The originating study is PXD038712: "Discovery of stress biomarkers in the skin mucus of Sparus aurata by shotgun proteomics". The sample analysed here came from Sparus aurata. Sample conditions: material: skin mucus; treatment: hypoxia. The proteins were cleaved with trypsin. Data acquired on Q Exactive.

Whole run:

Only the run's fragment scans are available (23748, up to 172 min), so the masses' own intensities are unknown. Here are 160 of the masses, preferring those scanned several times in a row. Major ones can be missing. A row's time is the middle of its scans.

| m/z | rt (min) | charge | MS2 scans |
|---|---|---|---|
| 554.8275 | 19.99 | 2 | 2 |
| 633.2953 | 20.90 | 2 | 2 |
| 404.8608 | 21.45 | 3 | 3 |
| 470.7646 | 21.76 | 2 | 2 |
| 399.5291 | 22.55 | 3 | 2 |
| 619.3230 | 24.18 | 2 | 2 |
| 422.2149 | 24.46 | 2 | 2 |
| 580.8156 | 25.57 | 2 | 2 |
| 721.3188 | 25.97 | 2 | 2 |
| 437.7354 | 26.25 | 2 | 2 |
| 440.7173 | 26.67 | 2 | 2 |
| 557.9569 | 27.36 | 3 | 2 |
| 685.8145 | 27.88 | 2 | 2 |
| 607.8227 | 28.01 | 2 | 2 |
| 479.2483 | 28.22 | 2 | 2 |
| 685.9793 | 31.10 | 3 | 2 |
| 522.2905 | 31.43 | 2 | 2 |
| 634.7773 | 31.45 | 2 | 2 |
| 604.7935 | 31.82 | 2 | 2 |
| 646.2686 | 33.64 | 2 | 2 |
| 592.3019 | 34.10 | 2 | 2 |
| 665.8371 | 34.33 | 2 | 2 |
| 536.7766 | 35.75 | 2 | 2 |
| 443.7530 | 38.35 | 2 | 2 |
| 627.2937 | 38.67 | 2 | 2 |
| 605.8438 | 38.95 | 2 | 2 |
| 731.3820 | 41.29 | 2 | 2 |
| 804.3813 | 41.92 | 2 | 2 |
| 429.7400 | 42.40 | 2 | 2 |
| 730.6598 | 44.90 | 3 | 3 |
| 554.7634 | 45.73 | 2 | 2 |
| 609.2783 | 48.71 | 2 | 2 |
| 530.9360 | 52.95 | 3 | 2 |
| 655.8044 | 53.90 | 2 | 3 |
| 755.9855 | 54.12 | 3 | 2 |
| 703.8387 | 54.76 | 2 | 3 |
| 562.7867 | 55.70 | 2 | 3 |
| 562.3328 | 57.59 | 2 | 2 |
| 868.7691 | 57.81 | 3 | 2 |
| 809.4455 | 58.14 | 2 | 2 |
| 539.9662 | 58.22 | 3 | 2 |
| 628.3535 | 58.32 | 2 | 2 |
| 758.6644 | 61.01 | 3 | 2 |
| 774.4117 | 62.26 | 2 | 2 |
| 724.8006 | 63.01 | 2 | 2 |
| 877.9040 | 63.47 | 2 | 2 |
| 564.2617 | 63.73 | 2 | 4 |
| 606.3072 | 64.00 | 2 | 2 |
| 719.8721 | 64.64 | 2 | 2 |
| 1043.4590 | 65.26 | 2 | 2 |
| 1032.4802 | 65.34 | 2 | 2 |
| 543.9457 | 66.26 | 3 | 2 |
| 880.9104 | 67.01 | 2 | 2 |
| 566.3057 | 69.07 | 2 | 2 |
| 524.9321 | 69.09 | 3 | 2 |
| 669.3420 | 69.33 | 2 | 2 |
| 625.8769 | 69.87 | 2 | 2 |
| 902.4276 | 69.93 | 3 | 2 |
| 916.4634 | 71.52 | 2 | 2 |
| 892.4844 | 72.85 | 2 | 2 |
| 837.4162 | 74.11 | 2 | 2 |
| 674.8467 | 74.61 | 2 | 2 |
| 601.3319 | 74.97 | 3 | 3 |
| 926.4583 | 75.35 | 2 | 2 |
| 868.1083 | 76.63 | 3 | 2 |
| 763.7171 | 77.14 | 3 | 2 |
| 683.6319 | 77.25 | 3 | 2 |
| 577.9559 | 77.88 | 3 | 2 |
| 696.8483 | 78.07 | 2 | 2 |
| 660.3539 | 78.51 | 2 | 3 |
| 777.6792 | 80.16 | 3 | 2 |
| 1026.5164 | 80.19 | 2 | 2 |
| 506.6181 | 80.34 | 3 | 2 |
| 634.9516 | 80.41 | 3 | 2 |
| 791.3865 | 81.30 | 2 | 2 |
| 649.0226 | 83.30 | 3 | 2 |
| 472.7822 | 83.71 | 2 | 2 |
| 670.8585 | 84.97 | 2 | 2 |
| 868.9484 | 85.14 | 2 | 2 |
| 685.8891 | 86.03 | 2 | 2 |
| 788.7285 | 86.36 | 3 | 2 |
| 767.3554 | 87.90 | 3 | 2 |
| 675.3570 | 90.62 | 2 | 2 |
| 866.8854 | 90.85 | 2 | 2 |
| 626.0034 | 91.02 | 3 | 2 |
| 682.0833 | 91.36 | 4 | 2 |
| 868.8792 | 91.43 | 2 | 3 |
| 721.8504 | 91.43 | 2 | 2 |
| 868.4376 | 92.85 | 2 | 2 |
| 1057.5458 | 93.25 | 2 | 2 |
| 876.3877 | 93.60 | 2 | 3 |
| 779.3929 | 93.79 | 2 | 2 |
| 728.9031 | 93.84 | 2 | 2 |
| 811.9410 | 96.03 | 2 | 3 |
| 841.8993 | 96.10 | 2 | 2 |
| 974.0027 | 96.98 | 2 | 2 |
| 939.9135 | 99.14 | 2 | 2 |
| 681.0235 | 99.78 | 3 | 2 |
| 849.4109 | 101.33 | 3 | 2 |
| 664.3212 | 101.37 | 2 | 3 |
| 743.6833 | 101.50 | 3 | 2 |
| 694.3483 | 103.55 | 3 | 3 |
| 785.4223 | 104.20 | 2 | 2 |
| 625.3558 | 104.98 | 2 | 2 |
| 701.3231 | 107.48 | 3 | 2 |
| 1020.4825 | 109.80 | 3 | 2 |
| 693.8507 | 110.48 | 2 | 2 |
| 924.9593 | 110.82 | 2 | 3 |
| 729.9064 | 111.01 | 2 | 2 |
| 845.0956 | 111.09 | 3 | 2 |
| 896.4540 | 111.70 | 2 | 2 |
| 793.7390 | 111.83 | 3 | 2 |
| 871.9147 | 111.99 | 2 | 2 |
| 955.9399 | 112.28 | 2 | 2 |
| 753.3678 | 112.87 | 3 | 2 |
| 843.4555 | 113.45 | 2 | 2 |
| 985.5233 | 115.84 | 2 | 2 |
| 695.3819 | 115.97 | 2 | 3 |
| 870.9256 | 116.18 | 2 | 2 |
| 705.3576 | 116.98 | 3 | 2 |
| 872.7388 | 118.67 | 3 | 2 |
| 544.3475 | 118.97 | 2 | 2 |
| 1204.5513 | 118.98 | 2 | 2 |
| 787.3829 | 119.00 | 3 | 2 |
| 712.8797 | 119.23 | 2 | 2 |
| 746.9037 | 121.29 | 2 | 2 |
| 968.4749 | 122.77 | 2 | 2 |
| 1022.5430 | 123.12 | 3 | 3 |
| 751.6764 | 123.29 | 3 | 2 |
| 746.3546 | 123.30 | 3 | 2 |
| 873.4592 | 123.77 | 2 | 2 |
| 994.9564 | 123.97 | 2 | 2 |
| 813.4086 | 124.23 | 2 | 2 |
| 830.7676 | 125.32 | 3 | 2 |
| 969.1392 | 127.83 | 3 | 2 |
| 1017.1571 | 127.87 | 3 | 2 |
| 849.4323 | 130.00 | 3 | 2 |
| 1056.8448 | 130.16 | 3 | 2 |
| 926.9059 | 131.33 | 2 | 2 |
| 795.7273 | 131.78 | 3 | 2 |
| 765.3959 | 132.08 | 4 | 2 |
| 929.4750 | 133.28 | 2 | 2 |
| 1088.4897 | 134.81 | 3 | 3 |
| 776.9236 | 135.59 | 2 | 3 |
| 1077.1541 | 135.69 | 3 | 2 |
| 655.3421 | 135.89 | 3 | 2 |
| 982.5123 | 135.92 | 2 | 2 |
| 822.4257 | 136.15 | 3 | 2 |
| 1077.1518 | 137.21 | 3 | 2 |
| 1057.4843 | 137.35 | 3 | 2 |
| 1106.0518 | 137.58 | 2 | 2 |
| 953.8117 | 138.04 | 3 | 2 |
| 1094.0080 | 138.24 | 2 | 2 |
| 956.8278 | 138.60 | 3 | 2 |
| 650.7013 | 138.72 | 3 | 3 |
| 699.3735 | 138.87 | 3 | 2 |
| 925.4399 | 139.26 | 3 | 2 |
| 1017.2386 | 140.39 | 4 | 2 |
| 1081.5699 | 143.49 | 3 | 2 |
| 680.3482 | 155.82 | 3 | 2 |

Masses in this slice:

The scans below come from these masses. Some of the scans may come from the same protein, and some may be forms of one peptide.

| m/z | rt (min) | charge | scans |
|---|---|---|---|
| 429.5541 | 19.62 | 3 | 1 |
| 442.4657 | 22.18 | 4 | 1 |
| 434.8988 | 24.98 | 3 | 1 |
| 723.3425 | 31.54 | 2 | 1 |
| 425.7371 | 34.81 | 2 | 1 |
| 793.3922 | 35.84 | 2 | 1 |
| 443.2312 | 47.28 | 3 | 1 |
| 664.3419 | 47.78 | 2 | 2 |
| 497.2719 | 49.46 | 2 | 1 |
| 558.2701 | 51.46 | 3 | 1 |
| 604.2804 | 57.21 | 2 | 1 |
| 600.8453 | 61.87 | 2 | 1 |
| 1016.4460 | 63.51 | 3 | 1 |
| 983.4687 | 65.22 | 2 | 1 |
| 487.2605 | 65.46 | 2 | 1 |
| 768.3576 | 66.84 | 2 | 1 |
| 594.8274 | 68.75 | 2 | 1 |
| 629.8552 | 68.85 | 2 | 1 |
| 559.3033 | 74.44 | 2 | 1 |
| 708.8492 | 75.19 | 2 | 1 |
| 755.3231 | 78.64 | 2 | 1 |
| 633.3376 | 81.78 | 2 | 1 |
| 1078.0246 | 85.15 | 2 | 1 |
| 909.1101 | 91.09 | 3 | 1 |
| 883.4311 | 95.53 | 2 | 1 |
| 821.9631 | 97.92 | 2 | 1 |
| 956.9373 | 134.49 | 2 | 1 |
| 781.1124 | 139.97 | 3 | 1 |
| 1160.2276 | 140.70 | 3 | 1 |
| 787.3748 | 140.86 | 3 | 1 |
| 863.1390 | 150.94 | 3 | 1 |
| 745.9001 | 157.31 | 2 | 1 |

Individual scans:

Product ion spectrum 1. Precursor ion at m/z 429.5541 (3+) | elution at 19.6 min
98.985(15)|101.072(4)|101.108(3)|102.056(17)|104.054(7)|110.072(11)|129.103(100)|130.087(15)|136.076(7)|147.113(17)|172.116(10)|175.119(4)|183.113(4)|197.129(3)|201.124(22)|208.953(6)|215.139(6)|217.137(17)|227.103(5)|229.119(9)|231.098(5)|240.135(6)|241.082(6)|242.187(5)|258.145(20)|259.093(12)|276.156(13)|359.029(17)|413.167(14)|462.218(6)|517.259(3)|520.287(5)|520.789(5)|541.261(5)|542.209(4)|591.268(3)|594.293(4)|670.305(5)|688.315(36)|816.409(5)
Suggested sequence: VEEIKPEADEK, 99%
Source protein: G3BP stress granule assembly factor 2b (G3BP2, A0A671WR87)
Fragment matches: 147.113 -> y1, 276.156 -> y2, 462.218 -> y4, 591.268 -> y5, 688.315 -> y6, 816.409 -> y7, 594.293 -> y10^2, 229.119 -> b2, 129.103 -> y1-H2O, 130.087 -> y1-NH3, 258.145 -> y2-H2O, 670.305 -> y6-H2O, 201.124 -> a2, 413.167 -> int(PEAD), 542.209 -> int(PEADE), 101.108 -> imm(K), 102.056 -> imm(E)

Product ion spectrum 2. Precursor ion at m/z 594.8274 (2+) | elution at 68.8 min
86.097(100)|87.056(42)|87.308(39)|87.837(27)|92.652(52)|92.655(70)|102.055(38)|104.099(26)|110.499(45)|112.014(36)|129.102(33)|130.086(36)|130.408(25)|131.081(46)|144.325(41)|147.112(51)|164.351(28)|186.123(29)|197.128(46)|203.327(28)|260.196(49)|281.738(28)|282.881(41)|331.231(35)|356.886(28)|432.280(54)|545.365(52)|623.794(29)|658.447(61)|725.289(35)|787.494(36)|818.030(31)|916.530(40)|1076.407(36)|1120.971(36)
Suggested sequence: ASNEEILTALK, 99%
Source protein: Nuclear cap binding protein subunit 1 (NCBP1, A0A671UH97)
Fragment matches: 147.112 -> y1, 260.196 -> y2, 331.231 -> y3, 432.280 -> y4, 545.365 -> y5, 658.447 -> y6, 787.494 -> y7, 916.530 -> y8, 129.102 -> y1-H2O, 130.086 -> y1-NH3, 131.081 -> a2, 86.097 -> imm(L/I), 87.056 -> imm(N), 102.055 -> imm(E)

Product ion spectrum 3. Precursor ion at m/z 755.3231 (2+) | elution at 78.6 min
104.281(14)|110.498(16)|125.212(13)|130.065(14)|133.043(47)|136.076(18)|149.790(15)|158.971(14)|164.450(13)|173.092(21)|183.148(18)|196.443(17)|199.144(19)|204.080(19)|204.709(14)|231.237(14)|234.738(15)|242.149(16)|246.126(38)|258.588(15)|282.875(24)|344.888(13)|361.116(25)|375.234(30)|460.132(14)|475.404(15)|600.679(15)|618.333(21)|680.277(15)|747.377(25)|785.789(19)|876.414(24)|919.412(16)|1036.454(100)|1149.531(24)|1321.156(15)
Suggested sequence: AEC(cam)LC(cam)EEGWSLR, 99%
Source protein: START domain-containing protein 10 (STARD10, A0A671VT45)
Fragment matches: 375.234 -> y3, 618.333 -> y5, 747.377 -> y6, 876.414 -> y7, 1036.454 -> y8, 1149.531 -> y9, 361.116 -> b3, 173.092 -> a2, 133.043 -> imm(C(cam))

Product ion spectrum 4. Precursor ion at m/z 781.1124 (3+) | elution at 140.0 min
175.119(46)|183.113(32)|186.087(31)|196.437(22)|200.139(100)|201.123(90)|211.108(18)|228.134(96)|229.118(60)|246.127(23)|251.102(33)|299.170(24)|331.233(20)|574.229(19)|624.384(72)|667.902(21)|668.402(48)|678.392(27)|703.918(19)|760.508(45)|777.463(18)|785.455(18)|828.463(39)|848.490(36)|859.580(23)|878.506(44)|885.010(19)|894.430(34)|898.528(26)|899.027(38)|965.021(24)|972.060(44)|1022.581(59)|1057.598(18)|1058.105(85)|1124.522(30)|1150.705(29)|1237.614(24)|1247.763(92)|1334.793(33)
Suggested sequence: NLATFVSQEASNRPVLLGLALK, 60%; or something unlisted, 40%
Source protein: Proteasome (prosome, macropain) assembly chaperone 3 (PSMG3, A0A671TYJ9), if the peptide is right
Fragment matches: 331.233 -> y3, 848.490 -> y16^2, 1057.598 -> y20^2, 228.134 -> b2, 299.170 -> b3, 211.108 -> b2-NH3, 200.139 -> a2
Probably co-isolated: DLGQC(cam)ISYASPGPHVFLVIIR, 3+, precursor 781.41. Ions: 175.119 -> y1, 229.118 -> b2, 574.229 -> b5, 760.508 -> y6, 1150.705 -> y10, 1247.763 -> y11, 1334.793 -> y12

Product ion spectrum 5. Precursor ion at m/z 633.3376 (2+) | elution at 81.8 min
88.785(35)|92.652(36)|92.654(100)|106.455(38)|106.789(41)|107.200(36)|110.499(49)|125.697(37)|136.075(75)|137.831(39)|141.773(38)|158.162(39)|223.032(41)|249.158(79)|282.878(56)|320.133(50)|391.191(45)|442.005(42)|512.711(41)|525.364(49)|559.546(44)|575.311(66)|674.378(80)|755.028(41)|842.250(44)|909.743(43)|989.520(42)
Suggested sequence: IYDSLVAIESR, 90%
Source protein: Suppressor of tumorigenicity 14 protein homolog (st14a, A0A671XMG9)
Fragment matches: 391.191 -> y3, 575.311 -> y5, 674.378 -> y6, 989.520 -> y9, 249.158 -> a2, 136.075 -> imm(Y)

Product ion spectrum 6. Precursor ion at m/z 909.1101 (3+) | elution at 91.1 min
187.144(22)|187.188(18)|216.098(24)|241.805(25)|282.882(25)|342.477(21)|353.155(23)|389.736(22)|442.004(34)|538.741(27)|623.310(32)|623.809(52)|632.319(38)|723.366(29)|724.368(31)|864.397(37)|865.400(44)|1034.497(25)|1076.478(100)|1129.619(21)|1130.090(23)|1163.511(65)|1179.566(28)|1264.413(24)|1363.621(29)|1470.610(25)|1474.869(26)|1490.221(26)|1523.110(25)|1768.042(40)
Suggested sequence: TNHIGHAGFLNTVTVSPDGSLC(cam)ASGGR, 90%
Source protein: Small ribosomal subunit protein RACK1 (RACK1, A0A671VDH3)
Fragment matches: 864.397 -> y9, 1076.478 -> y11, 538.741 -> y11^2, 1163.511 -> y12, 1363.621 -> y14, 216.098 -> b2, 353.155 -> b3, 632.319 -> b12^2, 623.310 -> b12-H2O^2, 623.809 -> b12-NH3^2, 723.366 -> b14-H2O^2

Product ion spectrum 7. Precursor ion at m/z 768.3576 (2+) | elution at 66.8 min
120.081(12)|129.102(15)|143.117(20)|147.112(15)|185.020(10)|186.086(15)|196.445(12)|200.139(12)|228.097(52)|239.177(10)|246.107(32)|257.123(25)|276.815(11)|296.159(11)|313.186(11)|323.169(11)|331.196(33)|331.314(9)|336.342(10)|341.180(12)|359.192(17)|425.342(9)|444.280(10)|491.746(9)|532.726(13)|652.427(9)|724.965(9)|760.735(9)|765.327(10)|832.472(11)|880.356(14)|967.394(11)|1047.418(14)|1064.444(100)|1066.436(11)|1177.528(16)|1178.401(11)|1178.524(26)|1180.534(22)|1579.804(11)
Suggested sequence: STGILPSDC(cam)SQGWK, 90%
Source protein: Deoxyribonuclease-2-alpha (dnase2, A0A671WFH6)
Fragment matches: 147.112 -> y1, 765.327 -> y6, 880.356 -> y7, 967.394 -> y8, 1064.444 -> y9, 532.726 -> y9^2, 1177.528 -> y10, 246.107 -> b3, 359.192 -> b4, 129.102 -> y1-H2O, 1047.418 -> y9-NH3, 228.097 -> b3-H2O, 341.180 -> b4-H2O, 331.196 -> a4, 186.086 -> int(QG)

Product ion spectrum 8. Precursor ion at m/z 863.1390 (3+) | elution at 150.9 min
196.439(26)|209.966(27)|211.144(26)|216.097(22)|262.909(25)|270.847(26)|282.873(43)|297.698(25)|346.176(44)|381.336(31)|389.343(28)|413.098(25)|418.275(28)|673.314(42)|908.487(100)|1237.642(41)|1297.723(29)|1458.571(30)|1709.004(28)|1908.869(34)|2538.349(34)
Suggested sequence: NTESQIIQLPLIESLPAFLEGFK, 60%; or something unlisted, 40%
Source protein: Vitellogenin domain-containing protein (apobb.1, A0A671W5I3), if the peptide is right
Fragment matches: 908.487 -> y8, 1237.642 -> y11, 216.097 -> b2, 673.314 -> b6

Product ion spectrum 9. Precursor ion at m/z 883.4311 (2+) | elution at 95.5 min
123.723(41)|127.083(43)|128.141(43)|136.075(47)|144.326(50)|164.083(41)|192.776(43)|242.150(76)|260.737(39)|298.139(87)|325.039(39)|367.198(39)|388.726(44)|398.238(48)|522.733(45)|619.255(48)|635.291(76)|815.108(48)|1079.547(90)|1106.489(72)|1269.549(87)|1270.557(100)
Suggested sequence: GVLQVYDLGADGQGMSR, 90%
Source protein: Nuclear pore complex protein Nup155 (NUP155, A0A671YH61)
Fragment matches: 635.291 -> y6, 1106.489 -> y11, 1269.549 -> y12, 398.238 -> b4, 242.150 -> int(LGA), 136.075 -> imm(Y), 1270.557 -> y12+i

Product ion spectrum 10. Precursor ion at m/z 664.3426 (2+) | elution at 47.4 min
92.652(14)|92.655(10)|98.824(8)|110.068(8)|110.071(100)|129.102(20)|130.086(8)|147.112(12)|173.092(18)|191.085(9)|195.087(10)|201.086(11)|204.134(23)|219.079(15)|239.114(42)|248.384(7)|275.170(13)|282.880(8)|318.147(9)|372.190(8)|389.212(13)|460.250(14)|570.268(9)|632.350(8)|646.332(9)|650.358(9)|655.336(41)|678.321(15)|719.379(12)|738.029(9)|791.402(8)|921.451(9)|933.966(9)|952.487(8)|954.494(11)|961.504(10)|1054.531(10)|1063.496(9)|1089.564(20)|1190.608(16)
Suggested sequence: HTGAGILSMANAGK, 99%
Source protein: Peptidyl-prolyl cis-trans isomerase (LOC115592637, A0A671YJV0)
Fragment matches: 147.112 -> y1, 204.134 -> y2, 275.170 -> y3, 389.212 -> y4, 460.250 -> y5, 678.321 -> y7, 791.402 -> y8, 961.504 -> y10, 1089.564 -> y12, 1190.608 -> y13, 239.114 -> b2, 650.358 -> b7, 129.102 -> y1-H2O, 130.086 -> y1-NH3, 372.190 -> y4-NH3, 632.350 -> b7-H2O, 719.379 -> b8-H2O, 921.451 -> b10-H2O, 655.336 -> precursor-H2O^2, 191.085 -> int(SM-CO), 219.079 -> int(SM), 110.071 -> imm(H)

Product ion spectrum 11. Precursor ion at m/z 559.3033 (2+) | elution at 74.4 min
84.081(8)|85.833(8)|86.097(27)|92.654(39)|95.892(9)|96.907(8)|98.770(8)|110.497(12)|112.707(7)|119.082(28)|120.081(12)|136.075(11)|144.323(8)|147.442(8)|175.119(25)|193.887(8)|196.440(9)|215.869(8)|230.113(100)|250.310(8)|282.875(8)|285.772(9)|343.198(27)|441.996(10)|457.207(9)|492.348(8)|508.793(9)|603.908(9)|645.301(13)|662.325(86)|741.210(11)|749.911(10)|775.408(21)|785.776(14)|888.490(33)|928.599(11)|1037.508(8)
Suggested sequence: TQLLPFQDR, 99%
Source protein: Proteasome inhibitor PI31 subunit (psmf1, A0A671WCL8)
Fragment matches: 175.119 -> y1, 662.325 -> y5, 775.408 -> y6, 888.490 -> y7, 230.113 -> b2, 343.198 -> b3, 645.301 -> y5-NH3, 86.097 -> imm(L/I), 120.081 -> imm(F)

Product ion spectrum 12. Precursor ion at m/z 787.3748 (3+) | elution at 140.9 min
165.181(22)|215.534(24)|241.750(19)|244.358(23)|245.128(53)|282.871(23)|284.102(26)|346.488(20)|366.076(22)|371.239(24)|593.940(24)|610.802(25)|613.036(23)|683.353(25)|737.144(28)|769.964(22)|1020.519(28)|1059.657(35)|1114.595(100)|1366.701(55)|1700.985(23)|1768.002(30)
Suggested sequence: WNPFATDYPFTTFTYHPVR, 60%; or something unlisted, 40%
Source protein: LIM domain containing preferred translocation partner in lipoma (LPP, A0A671UR65), if the peptide is right
Fragment matches: 371.239 -> y3, 1020.519 -> y8, 683.353 -> y11^2, 284.102 -> b2-NH3

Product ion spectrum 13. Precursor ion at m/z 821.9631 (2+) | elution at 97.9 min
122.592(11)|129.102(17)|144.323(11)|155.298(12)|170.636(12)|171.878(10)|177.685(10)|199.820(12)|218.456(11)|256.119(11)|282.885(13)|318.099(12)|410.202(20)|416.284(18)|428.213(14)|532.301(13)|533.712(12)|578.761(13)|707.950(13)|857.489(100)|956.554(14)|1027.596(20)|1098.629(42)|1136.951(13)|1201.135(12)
Suggested sequence: SAVSTVAAVPGMGVGLVK, 90%
Source protein: Transmembrane protein 263 (TMEM263, A0A671XP41)
Fragment matches: 416.284 -> y4, 857.489 -> y9, 956.554 -> y10, 1027.596 -> y11, 1098.629 -> y12, 129.102 -> y1-H2O, 428.213 -> b5-H2O

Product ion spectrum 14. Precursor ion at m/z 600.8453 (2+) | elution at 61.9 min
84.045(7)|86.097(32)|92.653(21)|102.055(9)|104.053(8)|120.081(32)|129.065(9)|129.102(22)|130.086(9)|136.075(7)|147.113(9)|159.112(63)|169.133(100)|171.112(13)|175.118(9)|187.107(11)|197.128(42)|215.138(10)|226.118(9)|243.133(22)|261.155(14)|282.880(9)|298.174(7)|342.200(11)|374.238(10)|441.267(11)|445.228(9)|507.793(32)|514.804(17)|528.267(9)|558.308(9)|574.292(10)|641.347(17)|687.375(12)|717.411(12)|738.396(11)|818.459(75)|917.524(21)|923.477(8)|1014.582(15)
Suggested sequence: SVPVTTELLNK, 99%
Source protein: Cytoplasmic dynein 1 heavy chain 1 (DYNC1H1, A0A671V6I0)
Fragment matches: 147.113 -> y1, 261.155 -> y2, 374.238 -> y3, 717.411 -> y6, 818.459 -> y7, 917.524 -> y8, 1014.582 -> y9, 507.793 -> y9^2, 187.107 -> b2, 129.102 -> y1-H2O, 130.086 -> y1-NH3, 159.112 -> a2, 298.174 -> int(PVT), 445.228 -> int(TTEL), 528.267 -> int(PVTTE), 641.347 -> int(PVTTEL), 84.045 -> imm(E-H2O), 86.097 -> imm(L/I), 102.055 -> imm(E)

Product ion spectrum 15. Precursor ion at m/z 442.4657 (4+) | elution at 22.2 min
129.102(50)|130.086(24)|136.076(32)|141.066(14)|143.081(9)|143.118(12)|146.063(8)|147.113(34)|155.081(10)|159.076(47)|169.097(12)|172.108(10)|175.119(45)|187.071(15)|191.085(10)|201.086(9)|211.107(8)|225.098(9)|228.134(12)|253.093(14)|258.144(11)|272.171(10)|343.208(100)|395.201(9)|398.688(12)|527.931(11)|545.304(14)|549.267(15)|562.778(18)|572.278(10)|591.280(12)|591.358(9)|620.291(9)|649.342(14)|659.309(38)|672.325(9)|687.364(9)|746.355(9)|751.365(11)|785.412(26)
Suggested sequence: DALRETAVDHSNDPAR, 90%
Source protein: T-complex protein 1 subunit beta (CCT2, A0A671W8P1)
Fragment matches: 175.119 -> y1, 343.208 -> y3, 172.108 -> y3^2, 572.278 -> y5, 659.309 -> y6, 398.688 -> y7^2, 187.071 -> b2, 159.076 -> a2

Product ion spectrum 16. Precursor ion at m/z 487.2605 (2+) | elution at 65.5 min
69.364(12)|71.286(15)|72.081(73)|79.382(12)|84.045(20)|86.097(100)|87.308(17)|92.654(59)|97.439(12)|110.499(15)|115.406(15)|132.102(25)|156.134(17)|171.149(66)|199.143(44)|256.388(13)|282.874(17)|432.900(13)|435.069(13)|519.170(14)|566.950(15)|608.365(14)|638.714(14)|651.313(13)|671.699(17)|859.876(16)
Suggested sequence: VVIANC(cam)GQL, 90%
Source protein: Peptidyl-prolyl cis-trans isomerase (LOC115592637, A0A671YJV0)
Fragment matches: 132.102 -> y1, 199.143 -> b2, 171.149 -> a2, 72.081 -> imm(V), 84.045 -> imm(Q-NH3), 86.097 -> imm(L/I)

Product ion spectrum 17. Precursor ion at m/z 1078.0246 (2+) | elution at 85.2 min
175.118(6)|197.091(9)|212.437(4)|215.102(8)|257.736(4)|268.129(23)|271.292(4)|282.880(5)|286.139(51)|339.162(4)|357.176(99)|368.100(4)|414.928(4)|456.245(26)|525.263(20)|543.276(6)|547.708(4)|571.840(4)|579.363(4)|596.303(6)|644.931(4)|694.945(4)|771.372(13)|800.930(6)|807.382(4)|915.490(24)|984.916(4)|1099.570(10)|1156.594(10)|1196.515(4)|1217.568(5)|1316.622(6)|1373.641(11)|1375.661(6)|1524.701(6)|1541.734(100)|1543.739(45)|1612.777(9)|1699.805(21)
Suggested sequence: (ac)-ATAAVSAPAGC(cam)GPSPGSGTELVR, 99%
Source protein: Mitogen-activated protein kinase (MAPK1, A0A671U9D9)
Fragment matches: 175.118 -> y1, 915.490 -> y9, 1099.570 -> y11, 1156.594 -> y12, 1316.622 -> y13, 1373.641 -> y14, 1541.734 -> y16, 771.372 -> y16^2, 1612.777 -> y17, 1699.805 -> y18, 215.102 -> b2, 286.139 -> b3, 357.176 -> b4, 456.245 -> b5, 543.276 -> b6, 1524.701 -> y16-NH3, 197.091 -> b2-H2O, 268.129 -> b3-H2O, 339.162 -> b4-H2O, 525.263 -> b6-H2O, 596.303 -> b7-H2O

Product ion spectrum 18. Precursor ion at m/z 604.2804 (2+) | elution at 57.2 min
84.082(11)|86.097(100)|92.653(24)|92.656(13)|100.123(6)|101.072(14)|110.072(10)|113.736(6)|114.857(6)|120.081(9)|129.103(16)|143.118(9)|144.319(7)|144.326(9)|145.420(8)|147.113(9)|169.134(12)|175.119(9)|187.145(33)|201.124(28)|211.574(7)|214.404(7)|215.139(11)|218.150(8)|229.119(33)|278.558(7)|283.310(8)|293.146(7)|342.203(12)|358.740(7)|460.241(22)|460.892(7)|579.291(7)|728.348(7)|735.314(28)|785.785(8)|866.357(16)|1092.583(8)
Suggested sequence: LDLMDEGTDAK, 99%
Source protein: Dynamin-2 (DNM2, A0A671YUL6)
Fragment matches: 147.113 -> y1, 218.150 -> y2, 735.314 -> y7, 866.357 -> y8, 229.119 -> b2, 342.203 -> b3, 129.103 -> y1-H2O, 201.124 -> a2, 84.082 -> imm(K-NH3), 86.097 -> imm(L/I)

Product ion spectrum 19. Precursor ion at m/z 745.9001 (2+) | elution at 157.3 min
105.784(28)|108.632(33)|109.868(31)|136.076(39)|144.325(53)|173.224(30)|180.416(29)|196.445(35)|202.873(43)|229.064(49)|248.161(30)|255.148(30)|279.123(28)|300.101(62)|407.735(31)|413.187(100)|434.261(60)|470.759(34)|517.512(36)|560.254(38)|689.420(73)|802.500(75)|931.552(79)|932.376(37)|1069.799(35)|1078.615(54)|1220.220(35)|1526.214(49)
Suggested sequence: MN(-nh3)AIFEIIAASVTK, 75%; or something unlisted, 25%
Source protein: Apolipoprotein A-I (apoa1, O42175), if the peptide is right
Fragment matches: 248.161 -> y2, 434.261 -> y4, 689.420 -> y7, 802.500 -> y8, 931.552 -> y9, 1078.615 -> y10, 229.064 -> b2, 300.101 -> b3, 413.187 -> b4, 560.254 -> b5

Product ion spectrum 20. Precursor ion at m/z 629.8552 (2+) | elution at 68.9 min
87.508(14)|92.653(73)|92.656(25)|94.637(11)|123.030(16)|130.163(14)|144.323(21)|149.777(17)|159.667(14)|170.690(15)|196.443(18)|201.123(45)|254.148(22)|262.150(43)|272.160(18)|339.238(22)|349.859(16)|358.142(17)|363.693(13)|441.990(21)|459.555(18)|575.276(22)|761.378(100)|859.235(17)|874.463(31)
Suggested sequence: IGTLISVTPDSR, 90%
Source protein: Proteasome (prosome, macropain) assembly chaperone 3 (PSMG3, A0A671TYJ9)
Fragment matches: 262.150 -> y2, 575.276 -> y5, 761.378 -> y7, 874.463 -> y8, 272.160 -> b3, 254.148 -> b3-H2O

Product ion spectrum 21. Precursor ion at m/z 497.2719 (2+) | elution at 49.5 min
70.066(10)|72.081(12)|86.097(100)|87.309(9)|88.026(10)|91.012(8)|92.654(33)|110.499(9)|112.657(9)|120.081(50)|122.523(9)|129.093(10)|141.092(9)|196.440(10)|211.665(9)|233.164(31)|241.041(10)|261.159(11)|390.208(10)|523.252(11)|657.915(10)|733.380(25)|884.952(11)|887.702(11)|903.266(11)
Suggested sequence: FITDQKGGK, 90%
Source protein: B-cell receptor CD22 (A0A671TE53)
Fragment matches: 261.159 -> b2, 733.380 -> b6, 233.164 -> a2, 86.097 -> imm(L/I), 120.081 -> imm(F)

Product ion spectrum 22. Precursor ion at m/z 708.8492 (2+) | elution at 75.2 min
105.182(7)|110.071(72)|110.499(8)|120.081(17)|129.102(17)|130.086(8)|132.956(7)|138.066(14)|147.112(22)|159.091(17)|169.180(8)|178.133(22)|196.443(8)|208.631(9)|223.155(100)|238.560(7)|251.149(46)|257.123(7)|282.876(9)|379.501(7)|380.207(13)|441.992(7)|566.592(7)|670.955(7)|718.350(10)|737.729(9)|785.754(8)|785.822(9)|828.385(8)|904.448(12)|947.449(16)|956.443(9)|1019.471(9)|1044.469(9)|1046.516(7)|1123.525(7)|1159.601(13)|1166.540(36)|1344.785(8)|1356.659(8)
Suggested sequence: HIFDSVEQQWK, 99%
Source protein: Calumenin a (CALU, A0A671UDV4)
Fragment matches: 147.112 -> y1, 718.350 -> y5, 904.448 -> y7, 1019.471 -> y8, 1166.540 -> y9, 251.149 -> b2, 828.385 -> b7, 956.443 -> b8, 129.102 -> y1-H2O, 130.086 -> y1-NH3, 380.207 -> b3-H2O, 223.155 -> a2, 257.123 -> int(QQ), 110.071 -> imm(H), 120.081 -> imm(F), 159.091 -> imm(W)

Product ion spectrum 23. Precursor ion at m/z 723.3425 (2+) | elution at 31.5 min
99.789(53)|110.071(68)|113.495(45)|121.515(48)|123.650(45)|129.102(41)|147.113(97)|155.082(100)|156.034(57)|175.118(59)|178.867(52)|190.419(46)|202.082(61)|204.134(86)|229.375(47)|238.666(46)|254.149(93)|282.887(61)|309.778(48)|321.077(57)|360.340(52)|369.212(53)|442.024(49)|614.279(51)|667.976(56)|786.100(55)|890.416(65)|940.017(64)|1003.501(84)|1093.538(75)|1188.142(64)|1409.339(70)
Suggested sequence: unidentified

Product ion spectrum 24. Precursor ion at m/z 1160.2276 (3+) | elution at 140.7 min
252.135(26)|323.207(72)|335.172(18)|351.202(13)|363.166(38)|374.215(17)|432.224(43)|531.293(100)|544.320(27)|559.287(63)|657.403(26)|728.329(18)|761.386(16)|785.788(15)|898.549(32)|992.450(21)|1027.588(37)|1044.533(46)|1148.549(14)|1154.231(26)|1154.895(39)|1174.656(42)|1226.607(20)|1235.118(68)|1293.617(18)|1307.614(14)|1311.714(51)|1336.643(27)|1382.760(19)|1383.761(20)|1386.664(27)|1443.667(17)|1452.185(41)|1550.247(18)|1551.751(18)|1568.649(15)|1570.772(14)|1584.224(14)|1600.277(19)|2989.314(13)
Suggested sequence: QPGPPVMTSDPNMLSNEEATAHFEQILGLAQR, 90%
Source protein: Nuclear pore complex protein Nup155 (NUP155, A0A671YH61)
Fragment matches: 374.215 -> y3, 544.320 -> y5, 657.403 -> y6, 898.549 -> y8, 1027.588 -> y9, 1174.656 -> y10, 1311.714 -> y11, 1382.760 -> y12, 1235.118 -> y22^2, 1386.664 -> y25^2, 1452.185 -> y26^2, 1550.247 -> y28^2, 1226.607 -> y22-NH3^2, 1443.667 -> y26-NH3^2, 363.166 -> b4-NH3, 559.287 -> b6-NH3, 992.450 -> b10-H2O, 1154.231 -> precursor-H2O^3, 252.135 -> int(PGP), 351.202 -> int(GPPV), 1383.761 -> y12+i

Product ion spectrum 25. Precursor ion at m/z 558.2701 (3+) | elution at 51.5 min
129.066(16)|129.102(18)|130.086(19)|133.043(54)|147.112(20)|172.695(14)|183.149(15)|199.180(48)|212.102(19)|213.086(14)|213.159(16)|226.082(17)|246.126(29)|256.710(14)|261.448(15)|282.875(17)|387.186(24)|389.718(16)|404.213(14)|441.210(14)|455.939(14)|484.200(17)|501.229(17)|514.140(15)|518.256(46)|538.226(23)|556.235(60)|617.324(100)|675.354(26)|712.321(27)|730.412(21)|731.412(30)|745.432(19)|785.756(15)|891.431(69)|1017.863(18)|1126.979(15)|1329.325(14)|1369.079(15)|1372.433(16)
Suggested sequence: DPNTQVGAC(cam)IVNQEK, 99%
Source protein: Deoxycytidylate deaminase (LOC115581070, A0A671W2G8)
Fragment matches: 147.112 -> y1, 404.213 -> y3, 518.256 -> y4, 617.324 -> y5, 730.412 -> y6, 213.086 -> b2, 556.235 -> b5, 712.321 -> b7, 129.102 -> y1-H2O, 130.086 -> y1-NH3, 387.186 -> y3-NH3, 501.229 -> y4-NH3, 538.226 -> b5-H2O, 441.210 -> int(PNTQ), 133.043 -> imm(C(cam))

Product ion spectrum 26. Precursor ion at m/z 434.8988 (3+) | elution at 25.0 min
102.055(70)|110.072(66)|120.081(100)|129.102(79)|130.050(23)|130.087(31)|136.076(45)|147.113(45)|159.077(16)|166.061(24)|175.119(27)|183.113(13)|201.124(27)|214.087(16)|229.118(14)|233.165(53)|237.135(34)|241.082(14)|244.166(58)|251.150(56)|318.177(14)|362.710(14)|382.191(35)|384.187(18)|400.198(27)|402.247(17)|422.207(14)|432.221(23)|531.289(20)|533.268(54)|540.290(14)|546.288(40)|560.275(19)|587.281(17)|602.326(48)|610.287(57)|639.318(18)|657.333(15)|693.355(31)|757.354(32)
Suggested sequence: VHYVGTLTNGNK, 99%
Source protein: peptidylprolyl isomerase (LOC115572251, A0A671TUY9)
Fragment matches: 147.113 -> y1, 318.177 -> y3, 432.221 -> y4, 533.268 -> y5, 237.135 -> b2, 400.198 -> b3, 657.333 -> b6, 129.102 -> y1-H2O, 130.087 -> y1-NH3, 382.191 -> b3-H2O, 110.072 -> imm(H), 136.076 -> imm(Y)

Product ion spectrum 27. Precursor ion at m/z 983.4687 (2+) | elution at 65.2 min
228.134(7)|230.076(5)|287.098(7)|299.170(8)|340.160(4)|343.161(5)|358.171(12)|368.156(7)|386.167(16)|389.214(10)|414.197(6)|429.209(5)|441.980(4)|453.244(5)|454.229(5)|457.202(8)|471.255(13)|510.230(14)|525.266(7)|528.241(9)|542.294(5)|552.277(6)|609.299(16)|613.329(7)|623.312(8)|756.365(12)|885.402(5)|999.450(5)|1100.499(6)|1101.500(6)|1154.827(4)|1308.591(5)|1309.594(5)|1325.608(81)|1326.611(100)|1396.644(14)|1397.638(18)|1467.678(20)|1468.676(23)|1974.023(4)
Suggested sequence: IGGDGVAAPQTNEFGYGGQK, 99%
Source protein: Far upstream element (FUSE) binding protein 1 (FUBP1, A0A671VBD4)
Fragment matches: 389.214 -> y4, 552.277 -> y5, 609.299 -> y6, 756.365 -> y7, 885.402 -> y8, 999.450 -> y9, 1100.499 -> y10, 1325.608 -> y12, 1396.644 -> y13, 1467.678 -> y14, 228.134 -> b3, 343.161 -> b4, 1308.591 -> y12-NH3, 623.312 -> b8-H2O, 1397.638 -> b15-NH3, 230.076 -> int(GGD), 287.098 -> int(GGDG), 299.170 -> int(GVAA), 1101.500 -> y10+i, 1309.594 -> y12-NH3+i, 1326.611 -> y12+i, 1468.676 -> y14+i

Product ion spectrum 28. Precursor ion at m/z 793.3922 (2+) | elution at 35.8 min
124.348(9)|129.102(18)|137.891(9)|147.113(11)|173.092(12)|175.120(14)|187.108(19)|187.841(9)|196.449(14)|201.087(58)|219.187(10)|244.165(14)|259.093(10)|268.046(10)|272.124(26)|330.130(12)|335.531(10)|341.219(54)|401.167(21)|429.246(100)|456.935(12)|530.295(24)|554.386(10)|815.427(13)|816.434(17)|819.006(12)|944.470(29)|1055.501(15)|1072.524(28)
Suggested sequence: AEAEIQEDAVTPGQK, 99%
Source protein: Adenine phosphoribosyltransferase (APRT, A0A671VU80)
Fragment matches: 147.113 -> y1, 429.246 -> y4, 530.295 -> y5, 815.427 -> y8, 944.470 -> y9, 1072.524 -> y10, 201.087 -> b2, 272.124 -> b3, 401.167 -> b4, 129.102 -> y1-H2O, 1055.501 -> y10-NH3, 173.092 -> a2, 330.130 -> int(EAE)

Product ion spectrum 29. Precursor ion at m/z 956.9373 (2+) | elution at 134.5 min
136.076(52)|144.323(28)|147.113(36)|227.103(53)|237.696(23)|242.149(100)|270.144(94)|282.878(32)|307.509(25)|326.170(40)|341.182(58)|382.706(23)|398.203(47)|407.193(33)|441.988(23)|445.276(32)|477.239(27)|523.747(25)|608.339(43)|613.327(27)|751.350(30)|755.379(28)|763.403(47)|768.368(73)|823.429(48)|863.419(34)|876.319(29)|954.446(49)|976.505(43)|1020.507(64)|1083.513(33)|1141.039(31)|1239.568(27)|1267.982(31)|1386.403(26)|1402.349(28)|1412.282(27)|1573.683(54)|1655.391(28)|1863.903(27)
Suggested sequence: (ac)-AGVAGGNDFQWC(cam)FSQVK, 90%
Source protein: Serine/threonine-protein phosphatase 2A 55 kDa regulatory subunit B (PPP2R2D, A0A671UZI3)
Fragment matches: 147.113 -> y1, 608.339 -> y5, 768.368 -> y6, 954.446 -> y7, 270.144 -> b3, 341.182 -> b4, 398.203 -> b5, 751.350 -> y6-NH3, 242.149 -> a3

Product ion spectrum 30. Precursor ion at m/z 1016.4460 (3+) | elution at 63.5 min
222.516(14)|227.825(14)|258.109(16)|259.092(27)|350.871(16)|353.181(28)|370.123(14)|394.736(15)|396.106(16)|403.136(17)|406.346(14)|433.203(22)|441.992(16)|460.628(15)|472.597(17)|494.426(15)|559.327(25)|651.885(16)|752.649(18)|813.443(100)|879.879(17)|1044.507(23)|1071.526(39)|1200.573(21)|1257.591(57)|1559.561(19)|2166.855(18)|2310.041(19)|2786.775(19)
Suggested sequence: no confident match

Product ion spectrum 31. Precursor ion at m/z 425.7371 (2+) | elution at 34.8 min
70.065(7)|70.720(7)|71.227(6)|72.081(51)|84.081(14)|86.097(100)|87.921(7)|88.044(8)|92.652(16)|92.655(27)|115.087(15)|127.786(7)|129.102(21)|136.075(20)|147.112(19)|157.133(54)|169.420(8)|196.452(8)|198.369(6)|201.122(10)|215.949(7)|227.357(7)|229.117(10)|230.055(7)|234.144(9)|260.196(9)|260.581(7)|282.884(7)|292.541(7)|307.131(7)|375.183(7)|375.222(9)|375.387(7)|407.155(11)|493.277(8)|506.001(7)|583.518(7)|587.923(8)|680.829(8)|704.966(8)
Suggested sequence: unidentified

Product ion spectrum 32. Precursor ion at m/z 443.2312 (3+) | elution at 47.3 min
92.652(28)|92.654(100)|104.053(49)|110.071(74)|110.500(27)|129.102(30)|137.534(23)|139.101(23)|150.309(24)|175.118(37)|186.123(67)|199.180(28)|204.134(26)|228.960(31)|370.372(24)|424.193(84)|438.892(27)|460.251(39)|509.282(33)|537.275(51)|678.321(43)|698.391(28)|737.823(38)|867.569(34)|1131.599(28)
The same neutral mass as scan 10, at another charge and at about the same time. The peaks in common include scan 10's y2, y5 and y7.
Suggested sequence: HTGAGILSMANAGK, 90%
Source protein: Peptidyl-prolyl cis-trans isomerase (LOC115592637, A0A671YJV0)
Fragment matches: 204.134 -> y2, 460.251 -> y5, 678.321 -> y7, 424.193 -> b5, 537.275 -> b6, 129.102 -> y1-H2O, 186.123 -> y2-H2O, 509.282 -> a6, 104.053 -> imm(M), 110.071 -> imm(H)

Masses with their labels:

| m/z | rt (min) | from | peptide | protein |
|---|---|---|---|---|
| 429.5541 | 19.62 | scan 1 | VEEIKPEADEK | G3BP2 |
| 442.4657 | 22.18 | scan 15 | DALRETAVDHSNDPAR | CCT2 |
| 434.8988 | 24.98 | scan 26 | VHYVGTLTNGNK | peptidylprolyl isomerase (A0A671TUY9) |
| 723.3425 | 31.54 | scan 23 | unknown | - |
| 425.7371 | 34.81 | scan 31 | unknown | - |
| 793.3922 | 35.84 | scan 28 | AEAEIQEDAVTPGQK | APRT |
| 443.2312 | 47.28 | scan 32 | HTGAGILSMANAGK | Peptidyl-prolyl cis-trans isomerase (A0A671YJV0) |
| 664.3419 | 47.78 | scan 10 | HTGAGILSMANAGK | Peptidyl-prolyl cis-trans isomerase (A0A671YJV0) |
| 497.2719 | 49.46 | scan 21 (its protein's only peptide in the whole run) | FITDQKGGK | B-cell receptor CD22 (A0A671TE53) (rests on one peptide) |
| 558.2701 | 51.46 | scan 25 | DPNTQVGAC(cam)IVNQEK | Deoxycytidylate deaminase (A0A671W2G8) |
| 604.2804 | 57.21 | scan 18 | LDLMDEGTDAK | DNM2 |
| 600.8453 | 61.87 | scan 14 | SVPVTTELLNK | DYNC1H1 |
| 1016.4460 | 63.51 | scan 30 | unknown | - |
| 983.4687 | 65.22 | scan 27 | IGGDGVAAPQTNEFGYGGQK | FUBP1 |
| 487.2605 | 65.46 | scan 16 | VVIANC(cam)GQL | Peptidyl-prolyl cis-trans isomerase (A0A671YJV0) |
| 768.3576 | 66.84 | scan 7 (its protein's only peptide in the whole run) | STGILPSDC(cam)SQGWK | dnase2 (rests on one peptide) |
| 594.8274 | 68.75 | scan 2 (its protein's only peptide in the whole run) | ASNEEILTALK | NCBP1 (rests on one peptide) |
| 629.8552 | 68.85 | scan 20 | IGTLISVTPDSR | PSMG3 |
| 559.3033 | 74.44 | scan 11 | TQLLPFQDR | psmf1 |
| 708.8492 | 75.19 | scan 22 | HIFDSVEQQWK | CALU |
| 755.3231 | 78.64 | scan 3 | AEC(cam)LC(cam)EEGWSLR | STARD10 |
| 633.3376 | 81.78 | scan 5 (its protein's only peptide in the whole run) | IYDSLVAIESR | st14a (rests on one peptide) |
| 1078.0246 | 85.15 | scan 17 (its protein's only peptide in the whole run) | (ac)-ATAAVSAPAGC(cam)GPSPGSGTELVR | MAPK1 (rests on one peptide) |
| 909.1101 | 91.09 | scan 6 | TNHIGHAGFLNTVTVSPDGSLC(cam)ASGGR | RACK1 |
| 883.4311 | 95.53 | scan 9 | GVLQVYDLGADGQGMSR | NUP155 |
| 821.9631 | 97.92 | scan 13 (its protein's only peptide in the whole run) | SAVSTVAAVPGMGVGLVK | TMEM263 (rests on one peptide) |
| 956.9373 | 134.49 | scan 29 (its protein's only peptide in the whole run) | (ac)-AGVAGGNDFQWC(cam)FSQVK | PPP2R2D (rests on one peptide) |
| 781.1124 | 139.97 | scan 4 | NLATFVSQEASNRPVLLGLALK (uncertain) | PSMG3, if the peptide is right |
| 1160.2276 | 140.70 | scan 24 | QPGPPVMTSDPNMLSNEEATAHFEQILGLAQR | NUP155 |
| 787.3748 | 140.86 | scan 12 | WNPFATDYPFTTFTYHPVR (uncertain) | LPP, if the peptide is right |
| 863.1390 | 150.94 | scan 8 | NTESQIIQLPLIESLPAFLEGFK (uncertain) | apobb.1, if the peptide is right |
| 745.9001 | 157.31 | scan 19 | MN(-nh3)AIFEIIAASVTK (uncertain) | apoa1, if the peptide is right |

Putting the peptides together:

- Scans 9 and 24: 2 peptides of Nuclear pore complex protein Nup155 (NUP155, A0A671YH61). These scans cover residues 290-306 and 974-1005 of its 1367 residues.
- Scans 10, 16 and 32: 2 peptides of Peptidyl-prolyl cis-trans isomerase (LOC115592637, A0A671YJV0). These scans cover residues 101-114 and 165-173 of its 173 residues.